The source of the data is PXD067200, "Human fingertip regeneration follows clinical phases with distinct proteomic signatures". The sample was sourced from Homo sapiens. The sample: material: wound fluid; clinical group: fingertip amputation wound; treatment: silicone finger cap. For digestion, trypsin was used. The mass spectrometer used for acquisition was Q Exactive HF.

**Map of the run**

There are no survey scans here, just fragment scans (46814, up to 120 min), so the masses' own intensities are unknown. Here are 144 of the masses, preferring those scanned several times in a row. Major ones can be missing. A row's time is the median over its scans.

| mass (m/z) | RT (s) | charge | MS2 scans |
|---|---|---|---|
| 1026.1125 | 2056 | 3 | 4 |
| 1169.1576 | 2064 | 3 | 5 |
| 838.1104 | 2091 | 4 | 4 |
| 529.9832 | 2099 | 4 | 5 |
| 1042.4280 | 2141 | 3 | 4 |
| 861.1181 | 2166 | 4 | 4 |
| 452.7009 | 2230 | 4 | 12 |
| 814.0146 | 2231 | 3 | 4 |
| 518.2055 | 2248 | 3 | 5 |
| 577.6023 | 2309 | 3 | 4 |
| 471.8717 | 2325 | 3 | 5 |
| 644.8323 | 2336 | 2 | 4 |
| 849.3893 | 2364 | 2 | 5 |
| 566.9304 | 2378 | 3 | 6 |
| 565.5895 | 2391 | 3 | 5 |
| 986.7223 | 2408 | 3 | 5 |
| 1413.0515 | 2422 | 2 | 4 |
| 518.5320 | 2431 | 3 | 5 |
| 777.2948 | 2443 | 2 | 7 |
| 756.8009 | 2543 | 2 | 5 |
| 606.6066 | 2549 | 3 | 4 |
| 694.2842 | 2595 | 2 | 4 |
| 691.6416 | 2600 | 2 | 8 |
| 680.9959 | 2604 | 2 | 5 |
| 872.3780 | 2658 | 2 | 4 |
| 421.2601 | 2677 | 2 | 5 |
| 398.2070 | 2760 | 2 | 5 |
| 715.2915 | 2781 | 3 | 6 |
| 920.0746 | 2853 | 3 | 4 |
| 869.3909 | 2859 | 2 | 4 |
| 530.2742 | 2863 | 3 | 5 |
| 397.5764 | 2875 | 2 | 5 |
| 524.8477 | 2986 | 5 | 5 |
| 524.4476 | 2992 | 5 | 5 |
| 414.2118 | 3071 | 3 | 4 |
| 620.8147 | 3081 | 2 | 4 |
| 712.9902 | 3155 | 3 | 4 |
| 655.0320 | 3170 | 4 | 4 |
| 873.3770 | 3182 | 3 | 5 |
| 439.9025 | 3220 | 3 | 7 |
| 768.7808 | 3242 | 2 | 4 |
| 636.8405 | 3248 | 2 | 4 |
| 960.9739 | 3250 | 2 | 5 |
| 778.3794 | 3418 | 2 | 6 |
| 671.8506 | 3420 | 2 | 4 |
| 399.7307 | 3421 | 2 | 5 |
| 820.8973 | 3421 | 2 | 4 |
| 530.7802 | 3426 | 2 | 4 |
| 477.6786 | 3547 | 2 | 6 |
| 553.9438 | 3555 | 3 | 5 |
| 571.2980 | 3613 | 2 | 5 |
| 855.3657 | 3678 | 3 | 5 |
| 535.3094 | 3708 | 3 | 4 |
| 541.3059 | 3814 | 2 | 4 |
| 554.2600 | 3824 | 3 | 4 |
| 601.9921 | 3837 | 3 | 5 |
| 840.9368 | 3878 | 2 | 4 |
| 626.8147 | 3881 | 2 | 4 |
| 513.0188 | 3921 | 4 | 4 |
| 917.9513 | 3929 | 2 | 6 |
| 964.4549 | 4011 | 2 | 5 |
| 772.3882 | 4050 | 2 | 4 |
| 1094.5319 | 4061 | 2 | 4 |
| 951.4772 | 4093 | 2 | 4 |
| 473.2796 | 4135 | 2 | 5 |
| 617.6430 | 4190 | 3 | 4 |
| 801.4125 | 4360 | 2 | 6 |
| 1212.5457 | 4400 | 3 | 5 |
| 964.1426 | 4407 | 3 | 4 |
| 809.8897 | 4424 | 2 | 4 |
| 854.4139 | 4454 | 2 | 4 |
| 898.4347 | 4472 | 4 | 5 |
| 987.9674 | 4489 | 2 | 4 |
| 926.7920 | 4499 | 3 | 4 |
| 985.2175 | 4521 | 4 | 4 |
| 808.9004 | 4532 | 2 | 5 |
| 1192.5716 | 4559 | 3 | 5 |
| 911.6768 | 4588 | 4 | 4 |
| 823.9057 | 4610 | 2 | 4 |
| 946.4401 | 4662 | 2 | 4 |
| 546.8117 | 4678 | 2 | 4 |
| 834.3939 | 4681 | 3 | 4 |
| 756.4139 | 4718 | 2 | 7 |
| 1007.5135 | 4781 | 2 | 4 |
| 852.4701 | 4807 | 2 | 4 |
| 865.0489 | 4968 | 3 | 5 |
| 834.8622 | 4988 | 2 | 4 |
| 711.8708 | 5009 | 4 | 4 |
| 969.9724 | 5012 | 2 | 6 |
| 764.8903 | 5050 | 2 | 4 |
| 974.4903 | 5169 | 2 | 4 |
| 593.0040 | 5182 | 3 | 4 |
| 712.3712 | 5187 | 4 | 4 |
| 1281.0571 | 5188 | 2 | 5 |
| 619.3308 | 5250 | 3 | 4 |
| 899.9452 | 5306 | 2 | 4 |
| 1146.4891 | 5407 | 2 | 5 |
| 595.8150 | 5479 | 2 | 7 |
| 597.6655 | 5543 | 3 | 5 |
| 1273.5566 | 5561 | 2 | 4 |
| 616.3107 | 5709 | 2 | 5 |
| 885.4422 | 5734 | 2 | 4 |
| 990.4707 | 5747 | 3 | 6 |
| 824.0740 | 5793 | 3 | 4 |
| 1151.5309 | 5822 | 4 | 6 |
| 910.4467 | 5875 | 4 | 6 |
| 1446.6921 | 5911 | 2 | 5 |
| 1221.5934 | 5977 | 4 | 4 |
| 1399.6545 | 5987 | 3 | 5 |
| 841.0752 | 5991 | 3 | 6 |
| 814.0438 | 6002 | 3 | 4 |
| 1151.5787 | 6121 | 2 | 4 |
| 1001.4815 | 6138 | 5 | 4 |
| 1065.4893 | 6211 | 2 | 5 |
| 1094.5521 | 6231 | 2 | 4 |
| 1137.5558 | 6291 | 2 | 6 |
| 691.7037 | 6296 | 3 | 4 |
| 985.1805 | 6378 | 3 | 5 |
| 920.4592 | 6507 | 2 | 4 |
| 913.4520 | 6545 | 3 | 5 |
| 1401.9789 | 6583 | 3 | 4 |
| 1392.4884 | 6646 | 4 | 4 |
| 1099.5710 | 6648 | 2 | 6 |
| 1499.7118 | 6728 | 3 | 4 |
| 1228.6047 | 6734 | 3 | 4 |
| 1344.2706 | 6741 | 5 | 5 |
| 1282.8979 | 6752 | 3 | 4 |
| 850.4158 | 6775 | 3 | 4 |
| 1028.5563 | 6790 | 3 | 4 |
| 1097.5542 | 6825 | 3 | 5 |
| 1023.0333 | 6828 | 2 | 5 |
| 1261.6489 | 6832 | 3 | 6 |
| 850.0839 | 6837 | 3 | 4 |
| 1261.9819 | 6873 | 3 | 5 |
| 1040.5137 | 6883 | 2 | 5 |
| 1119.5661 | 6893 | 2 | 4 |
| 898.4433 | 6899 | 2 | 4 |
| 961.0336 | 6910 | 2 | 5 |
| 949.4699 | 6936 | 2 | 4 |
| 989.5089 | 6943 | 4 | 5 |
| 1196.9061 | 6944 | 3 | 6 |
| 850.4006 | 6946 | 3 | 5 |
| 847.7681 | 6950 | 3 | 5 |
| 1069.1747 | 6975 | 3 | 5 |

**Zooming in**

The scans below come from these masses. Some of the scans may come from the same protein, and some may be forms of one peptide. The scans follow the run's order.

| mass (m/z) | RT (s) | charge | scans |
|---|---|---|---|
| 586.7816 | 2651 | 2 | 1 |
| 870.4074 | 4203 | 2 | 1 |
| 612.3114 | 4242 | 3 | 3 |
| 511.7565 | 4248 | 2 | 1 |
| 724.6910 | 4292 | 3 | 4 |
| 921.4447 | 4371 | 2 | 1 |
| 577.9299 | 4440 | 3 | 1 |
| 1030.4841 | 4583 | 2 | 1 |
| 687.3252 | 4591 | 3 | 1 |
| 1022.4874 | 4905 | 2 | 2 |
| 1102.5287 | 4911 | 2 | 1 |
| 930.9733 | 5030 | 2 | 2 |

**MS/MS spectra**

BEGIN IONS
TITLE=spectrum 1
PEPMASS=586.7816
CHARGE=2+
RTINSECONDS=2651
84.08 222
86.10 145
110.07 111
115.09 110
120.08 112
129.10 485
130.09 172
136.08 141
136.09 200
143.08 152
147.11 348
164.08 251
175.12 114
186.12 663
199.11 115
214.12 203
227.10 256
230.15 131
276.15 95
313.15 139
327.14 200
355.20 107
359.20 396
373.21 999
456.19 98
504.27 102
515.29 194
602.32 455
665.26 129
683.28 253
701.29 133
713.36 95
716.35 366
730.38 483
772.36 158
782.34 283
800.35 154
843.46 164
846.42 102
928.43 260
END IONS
Fragment annotation: [(84.08, "immonium K-NH3"), (110.07, "immonium H"), (129.10, "y1-H2O"), (130.09, "y1-NH3"), (136.08, "immonium Y"), (136.09, "a1"), (147.11, "y1"), (164.08, "b1"), (276.15, "y2"), (327.14, "b2"), (355.20, "y3-H2O"), (373.21, "y3"), (456.19, "b3"), (683.28, "b6-H2O"), (701.29, "b6"), (772.36, "a7"), (782.34, "b7-H2O"), (800.35, "b7"), (846.42, "y8")]
Suggested sequence: [Delta:H(2)C(2)]-HYEGSTVPEK
Assignment confidence: good
Source protein: Haptoglobin (HP, P00738)

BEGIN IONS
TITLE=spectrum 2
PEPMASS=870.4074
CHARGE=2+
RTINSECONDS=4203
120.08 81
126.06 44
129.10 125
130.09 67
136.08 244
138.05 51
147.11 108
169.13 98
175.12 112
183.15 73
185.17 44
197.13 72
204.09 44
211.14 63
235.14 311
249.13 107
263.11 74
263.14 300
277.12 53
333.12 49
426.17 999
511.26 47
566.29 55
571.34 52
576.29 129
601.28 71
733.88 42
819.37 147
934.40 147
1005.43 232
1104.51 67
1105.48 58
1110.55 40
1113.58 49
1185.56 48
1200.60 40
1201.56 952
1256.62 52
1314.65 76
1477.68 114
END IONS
Fragment annotation: [(136.08, "immonium Y"), (169.13, "int(PV-CO)"), (175.12, "y1"), (183.15, "int(LP-CO)"), (197.13, "int(PV)"), (211.14, "int(LP)"), (235.14, "a2"), (249.13, "int(M[Dioxidation]L-CO)"), (263.11, "int(VM[Dioxidation])"), (263.14, "b2"), (277.12, "int(M[Dioxidation]L)"), (426.17, "b3"), (576.29, "y4"), (601.28, "y10++"), (819.37, "y6"), (934.40, "y7"), (1005.43, "y8"), (1104.51, "y9"), (1201.56, "y10"), (1314.65, "y11"), (1477.68, "y12")]
Suggested sequence: YVM[Dioxidation]LPVADQDQC[Carbamidomethyl]IR
Assignment confidence: good
Source protein: Haptoglobin (HP, P00738)

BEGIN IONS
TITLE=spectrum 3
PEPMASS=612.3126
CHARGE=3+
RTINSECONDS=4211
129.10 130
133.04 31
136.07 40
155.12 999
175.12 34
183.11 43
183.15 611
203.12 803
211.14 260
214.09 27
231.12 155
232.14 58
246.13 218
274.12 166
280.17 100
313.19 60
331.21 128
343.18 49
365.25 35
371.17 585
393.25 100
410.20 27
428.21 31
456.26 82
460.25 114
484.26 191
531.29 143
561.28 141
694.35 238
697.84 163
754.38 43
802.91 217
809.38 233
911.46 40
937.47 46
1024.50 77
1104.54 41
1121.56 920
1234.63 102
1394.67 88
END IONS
Fragment annotation: [(133.04, "immonium C(cam)"), (136.07, "immonium Y"), (175.12, "y1"), (183.15, "int(PI-CO)"), (203.12, "a2"), (211.14, "int(PI)"), (231.12, "b2"), (232.14, "y2"), (246.13, "int(IC[Carbamidomethyl]-CO)"), (274.12, "int(IC[Carbamidomethyl])"), (313.19, "int(PSK)"), (331.21, "y3"), (371.17, "int(PIC[Carbamidomethyl])"), (428.21, "int(PSKD)"), (460.25, "y4"), (484.26, "int(PIC[Carbamidomethyl]L)"), (531.29, "y5"), (561.28, "y10++"), (694.35, "y6"), (697.84, "y12++"), (754.38, "y13++"), (802.91, "y14++"), (809.38, "y7"), (937.47, "y8"), (1024.50, "y9"), (1104.54, "y10-NH3"), (1121.56, "y10"), (1234.63, "y11"), (1394.67, "y12")]
Suggested sequence: VMPIC[Carbamidomethyl]LPSKDYAEVGR
Assignment confidence: firm
Source protein: Haptoglobin (HP, P00738)

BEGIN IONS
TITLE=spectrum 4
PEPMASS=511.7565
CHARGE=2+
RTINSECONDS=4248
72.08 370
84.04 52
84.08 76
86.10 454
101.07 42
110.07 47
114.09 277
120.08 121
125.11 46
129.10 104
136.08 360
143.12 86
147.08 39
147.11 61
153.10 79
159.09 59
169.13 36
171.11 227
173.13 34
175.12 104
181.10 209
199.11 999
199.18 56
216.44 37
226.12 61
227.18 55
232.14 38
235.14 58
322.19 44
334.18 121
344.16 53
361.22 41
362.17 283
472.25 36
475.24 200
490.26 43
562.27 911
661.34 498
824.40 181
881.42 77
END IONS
Fragment annotation: [(72.08, "immonium V"), (114.09, "a1"), (136.08, "immonium Y"), (159.09, "immonium W"), (171.11, "a2"), (175.12, "y1"), (181.10, "b2-H2O"), (199.11, "b2"), (232.14, "y2"), (334.18, "a3"), (344.16, "b3-H2O"), (362.17, "b3"), (475.24, "y4"), (562.27, "y5"), (661.34, "y6"), (824.40, "y7"), (881.42, "y8")]
Suggested sequence: [Acetyl]-VGYVSGWGR
Assignment confidence: good
Source protein: Haptoglobin (HP, P00738)

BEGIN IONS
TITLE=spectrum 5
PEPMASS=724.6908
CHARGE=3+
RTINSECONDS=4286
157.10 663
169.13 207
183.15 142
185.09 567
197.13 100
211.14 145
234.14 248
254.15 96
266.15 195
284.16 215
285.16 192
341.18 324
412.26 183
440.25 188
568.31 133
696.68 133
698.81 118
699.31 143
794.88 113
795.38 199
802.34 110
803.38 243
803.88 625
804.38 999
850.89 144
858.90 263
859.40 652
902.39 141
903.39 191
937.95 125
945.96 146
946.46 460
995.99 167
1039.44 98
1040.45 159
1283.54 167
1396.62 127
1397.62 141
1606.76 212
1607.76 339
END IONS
Fragment annotation: [(157.10, "a2"), (185.09, "b2"), (234.14, "y2"), (254.15, "int(PVG)"), (266.15, "b3-H2O"), (284.16, "b3"), (285.16, "int(GVQ)"), (341.18, "b4"), (412.26, "a5"), (440.25, "b5"), (568.31, "b6")]
Suggested sequence: SPVGVQPILNEHTFC[Carbamidomethyl]AGMSK
Assignment confidence: good
Source protein: Haptoglobin (HP, P00738)

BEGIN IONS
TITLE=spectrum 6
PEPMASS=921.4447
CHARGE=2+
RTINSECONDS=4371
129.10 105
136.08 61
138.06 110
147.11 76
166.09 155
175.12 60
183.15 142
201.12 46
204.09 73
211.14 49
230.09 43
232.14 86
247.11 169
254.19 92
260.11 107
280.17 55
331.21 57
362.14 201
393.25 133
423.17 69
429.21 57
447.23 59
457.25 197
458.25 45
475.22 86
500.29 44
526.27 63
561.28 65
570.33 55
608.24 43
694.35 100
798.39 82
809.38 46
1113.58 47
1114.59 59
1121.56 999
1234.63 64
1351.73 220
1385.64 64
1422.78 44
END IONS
Against scan 3, the neutral mass is about 6.96 Da heavier. Recurring here: that scan's y1, y2, y3, y6, y7, y10, y10++ and y11.
Fragment annotation: [(136.08, "immonium Y"), (175.12, "y1"), (183.15, "int(PI-CO)"), (211.14, "int(PI)"), (232.14, "y2"), (247.11, "b2"), (280.17, "b3-CH4SO"), (331.21, "y3"), (362.14, "int(PIC[Trioxidation])"), (393.25, "b4-CH4SO"), (457.25, "b4"), (475.22, "int(PIC[Trioxidation]L)"), (561.28, "y10++"), (608.24, "b5"), (694.35, "y6"), (798.39, "y14++"), (809.38, "y7"), (1121.56, "y10"), (1234.63, "y11"), (1385.64, "y12")]
Suggested sequence: VM[Oxidation]PIC[Trioxidation]LPSKDYAEVGR
Assignment confidence: good
Source protein: Haptoglobin (HP, P00738)

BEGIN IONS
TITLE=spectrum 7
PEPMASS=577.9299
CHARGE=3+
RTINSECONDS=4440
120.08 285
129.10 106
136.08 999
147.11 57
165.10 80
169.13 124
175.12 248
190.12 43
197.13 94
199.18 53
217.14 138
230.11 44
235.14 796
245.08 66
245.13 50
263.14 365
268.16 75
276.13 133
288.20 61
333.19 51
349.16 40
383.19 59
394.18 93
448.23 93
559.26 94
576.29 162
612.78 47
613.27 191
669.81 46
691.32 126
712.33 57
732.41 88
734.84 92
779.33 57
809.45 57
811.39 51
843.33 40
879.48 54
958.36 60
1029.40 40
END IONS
Against scan 2, the neutral mass is about 8.03 Da lighter. Recurring here: that scan's b2, y1 and y4.
Fragment annotation: [(136.08, "immonium Y"), (169.13, "int(PV-CO)"), (175.12, "y1"), (197.13, "int(PV)"), (235.14, "a2"), (245.13, "b2-H2O"), (263.14, "b2"), (268.16, "int(PVA)"), (288.20, "y2"), (394.18, "b3"), (448.23, "y3"), (559.26, "y4-NH3"), (576.29, "y4"), (613.27, "y10++"), (669.81, "y11++"), (691.32, "y5"), (958.36, "y7"), (1029.40, "y8")]
Suggested sequence: YVMLPVADQDQC[Carbamidomethyl]IR, carrying an aluminium ion in place of three protons (+23.958 Da) at an undetermined site
Assignment confidence: good
Source protein: Haptoglobin (HP, P00738)

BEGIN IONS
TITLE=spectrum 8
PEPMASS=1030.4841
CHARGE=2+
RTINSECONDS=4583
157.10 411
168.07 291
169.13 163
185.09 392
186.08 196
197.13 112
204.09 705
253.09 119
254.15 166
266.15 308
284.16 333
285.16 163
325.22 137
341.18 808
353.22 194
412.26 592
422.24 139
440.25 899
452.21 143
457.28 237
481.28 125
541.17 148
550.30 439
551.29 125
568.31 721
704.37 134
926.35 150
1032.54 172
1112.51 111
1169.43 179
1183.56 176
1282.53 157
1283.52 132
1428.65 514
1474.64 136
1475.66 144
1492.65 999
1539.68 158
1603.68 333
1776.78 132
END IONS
Compared with scan 5, the neutral mass is about 112.10 Da lighter. Recurring here: scan 5's b2, b3, b4, b5 and b6.
Fragment annotation: [(157.10, "a2"), (169.13, "int(PV-CO)"), (185.09, "b2"), (197.13, "int(PV)"), (253.09, "y2"), (254.15, "int(PVG)"), (266.15, "b3-H2O"), (284.16, "b3"), (285.16, "int(GVQ)"), (341.18, "b4"), (353.22, "int(PVGV)"), (412.26, "a5"), (422.24, "b5-H2O"), (440.25, "b5"), (481.28, "int(PVGVQ)"), (541.17, "y5"), (550.30, "b6-H2O"), (568.31, "b6"), (704.37, "int(PILNEH)"), (926.35, "y8"), (1169.43, "y10"), (1428.65, "y13-CH4SO"), (1474.64, "y13-H2O"), (1475.66, "y13-H2O iso1"), (1492.65, "y13"), (1603.68, "y14-NH3")]
Suggested sequence: SPVGVQPILNEHTFC[Carbamidomethyl]AGM[Oxidation]S
Assignment confidence: firm
Source protein: Haptoglobin (HP, P00738)

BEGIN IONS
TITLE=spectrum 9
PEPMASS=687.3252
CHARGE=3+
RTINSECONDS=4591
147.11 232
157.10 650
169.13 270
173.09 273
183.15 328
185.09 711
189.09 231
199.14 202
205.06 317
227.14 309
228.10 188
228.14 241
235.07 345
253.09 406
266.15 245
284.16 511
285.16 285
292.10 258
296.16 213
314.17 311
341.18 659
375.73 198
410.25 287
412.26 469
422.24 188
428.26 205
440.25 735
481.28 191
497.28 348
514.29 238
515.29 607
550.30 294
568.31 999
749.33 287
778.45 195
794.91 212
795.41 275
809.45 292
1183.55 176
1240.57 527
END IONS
Same neutral mass as scan 8, in a different charge state and at about the same time. Shared peaks include that scan's b2, b3, b4, b5, b6 and y2.
Fragment annotation: [(157.10, "a2"), (185.09, "b2"), (189.09, "y2-CH4SO"), (205.06, "int(GM[Oxidation])"), (235.07, "y2-H2O"), (253.09, "y2"), (266.15, "b3-H2O"), (284.16, "b3"), (285.16, "int(GVQ)"), (292.10, "y3-H2O"), (341.18, "b4"), (412.26, "a5"), (422.24, "b5-H2O"), (440.25, "b5"), (481.28, "int(PVGVQ)"), (550.30, "b6-H2O"), (568.31, "b6"), (778.45, "b8")]
Suggested sequence: SPVGVQPILNEHTFC[Carbamidomethyl]AGM[Oxidation]S
Assignment confidence: good
Source protein: Haptoglobin (HP, P00738)

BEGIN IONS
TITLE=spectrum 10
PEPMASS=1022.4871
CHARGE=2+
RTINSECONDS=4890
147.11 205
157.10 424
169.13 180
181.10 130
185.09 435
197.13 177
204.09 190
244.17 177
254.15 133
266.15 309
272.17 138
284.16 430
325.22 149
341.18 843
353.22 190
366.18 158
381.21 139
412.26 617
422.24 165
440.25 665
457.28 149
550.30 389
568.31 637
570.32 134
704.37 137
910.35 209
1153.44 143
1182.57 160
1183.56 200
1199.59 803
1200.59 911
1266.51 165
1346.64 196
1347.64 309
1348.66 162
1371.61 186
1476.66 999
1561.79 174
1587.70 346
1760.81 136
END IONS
Against scan 8, the neutral mass is about 15.99 Da lighter. Recurring here: scan 8's b2, b3, b4, b5 and b6. Moved by the same mass: that scan's y8 to 910.35, y10 to 1153.44, y13 to 1476.66.
Fragment annotation: [(157.10, "a2"), (169.13, "int(PV-CO)"), (185.09, "b2"), (197.13, "int(PV)"), (254.15, "int(PVG)"), (266.15, "b3-H2O"), (284.16, "b3"), (341.18, "b4"), (353.22, "int(PVGV)"), (412.26, "a5"), (422.24, "b5-H2O"), (440.25, "b5"), (550.30, "b6-H2O"), (568.31, "b6"), (910.35, "y8"), (1153.44, "y10"), (1266.51, "y11"), (1476.66, "y13"), (1587.70, "y14-NH3"), (1760.81, "y16")]
Suggested sequence: SPVGVQPILNEHTFC[Carbamidomethyl]AGMS
Assignment confidence: good
Source protein: Haptoglobin (HP, P00738)

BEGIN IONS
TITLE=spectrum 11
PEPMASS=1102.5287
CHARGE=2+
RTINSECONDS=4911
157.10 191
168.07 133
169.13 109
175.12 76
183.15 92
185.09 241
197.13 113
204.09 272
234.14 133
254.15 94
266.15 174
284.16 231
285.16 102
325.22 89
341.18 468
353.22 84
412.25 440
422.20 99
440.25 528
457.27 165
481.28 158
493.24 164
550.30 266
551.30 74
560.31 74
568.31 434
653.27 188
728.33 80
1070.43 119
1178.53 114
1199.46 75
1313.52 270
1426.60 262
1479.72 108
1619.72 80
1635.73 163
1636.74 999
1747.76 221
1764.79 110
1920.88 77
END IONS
Compared with scan 5, the neutral mass is about 31.99 Da heavier. Recurring here: that scan's b2, b3, b4, b5, b6 and y2.
Fragment annotation: [(157.10, "a2"), (169.13, "int(PV-CO)"), (185.09, "b2"), (197.13, "int(PV)"), (234.14, "y2"), (254.15, "int(PVG)"), (266.15, "b3-H2O"), (284.16, "b3"), (285.16, "int(GVQ)"), (341.18, "b4"), (353.22, "int(PVGV)"), (412.25, "a5"), (440.25, "b5"), (481.28, "int(PVGVQ)"), (550.30, "b6-H2O"), (568.31, "b6"), (1070.43, "y9"), (1313.52, "y11"), (1426.60, "y12"), (1619.72, "y14-NH3"), (1636.74, "y14"), (1747.76, "y15-NH3"), (1764.79, "y15"), (1920.88, "y17")]
Suggested sequence: SPVGVQPILNEH[Oxidation]TFC[Carbamidomethyl]AGM[Oxidation]SK
Assignment confidence: fair
Source protein: Haptoglobin (HP, P00738), if the peptide is right

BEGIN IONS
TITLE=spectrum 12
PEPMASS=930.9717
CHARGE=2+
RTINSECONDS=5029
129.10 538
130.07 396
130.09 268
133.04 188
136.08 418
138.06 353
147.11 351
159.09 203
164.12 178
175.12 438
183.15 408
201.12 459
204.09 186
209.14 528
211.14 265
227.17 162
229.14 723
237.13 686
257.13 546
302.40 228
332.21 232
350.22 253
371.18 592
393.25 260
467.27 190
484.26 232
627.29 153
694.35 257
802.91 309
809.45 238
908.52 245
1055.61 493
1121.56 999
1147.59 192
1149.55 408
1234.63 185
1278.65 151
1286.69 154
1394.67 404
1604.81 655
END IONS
Fragment annotation: [(133.04, "immonium C(cam)"), (136.08, "immonium Y"), (175.12, "y1"), (229.14, "a2"), (257.13, "b2"), (371.18, "int(PIC[Carbamidomethyl])"), (467.27, "b4"), (484.26, "int(PIC[Carbamidomethyl]L)"), (627.29, "b5"), (694.35, "y6"), (802.91, "y14++"), (1121.56, "y10"), (1234.63, "y11"), (1394.67, "y12"), (1604.81, "y14")]
Suggested sequence: [Delta:H(2)C(2)]-VMPIC[Carbamidomethyl]LPSKDYAEVGR
Assignment confidence: speculative
Source protein: Haptoglobin (HP, P00738), if the peptide is right

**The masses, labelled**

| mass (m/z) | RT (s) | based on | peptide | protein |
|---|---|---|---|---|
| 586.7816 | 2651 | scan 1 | [Delta:H(2)C(2)]-HYEGSTVPEK | HP |
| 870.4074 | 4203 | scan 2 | YVM[Dioxidation]LPVADQDQC[Carbamidomethyl]IR | HP |
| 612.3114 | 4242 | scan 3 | VMPIC[Carbamidomethyl]LPSKDYAEVGR | HP |
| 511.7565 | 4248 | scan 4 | [Acetyl]-VGYVSGWGR | HP |
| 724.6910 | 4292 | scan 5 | SPVGVQPILNEHTFC[Carbamidomethyl]AGMSK | HP |
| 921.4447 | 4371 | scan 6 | VM[Oxidation]PIC[Trioxidation]LPSKDYAEVGR | HP |
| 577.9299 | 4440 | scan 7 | YVMLPVADQDQC[Carbamidomethyl]IR, carrying an aluminium ion in place of three protons (+23.958 Da) at an undetermined site | HP |
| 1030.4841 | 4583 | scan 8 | SPVGVQPILNEHTFC[Carbamidomethyl]AGM[Oxidation]S | HP |
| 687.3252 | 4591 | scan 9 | SPVGVQPILNEHTFC[Carbamidomethyl]AGM[Oxidation]S | HP |
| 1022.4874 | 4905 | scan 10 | SPVGVQPILNEHTFC[Carbamidomethyl]AGMS | HP |
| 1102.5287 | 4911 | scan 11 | SPVGVQPILNEH[Oxidation]TFC[Carbamidomethyl]AGM[Oxidation]SK (uncertain) | HP, if the peptide is right |
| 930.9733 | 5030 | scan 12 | [Delta:H(2)C(2)]-VMPIC[Carbamidomethyl]LPSKDYAEVGR (only a guess) | HP, if the peptide is right |

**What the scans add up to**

- Scans 1, 2, 3, 4, 5, 6, 7, 8, 9 and 10: 6 peptides of Haptoglobin (HP, P00738). These scans cover residues 262-286, 298-321 and 326-345 of its 406 residues. Scans 11 and 12 may belong here too.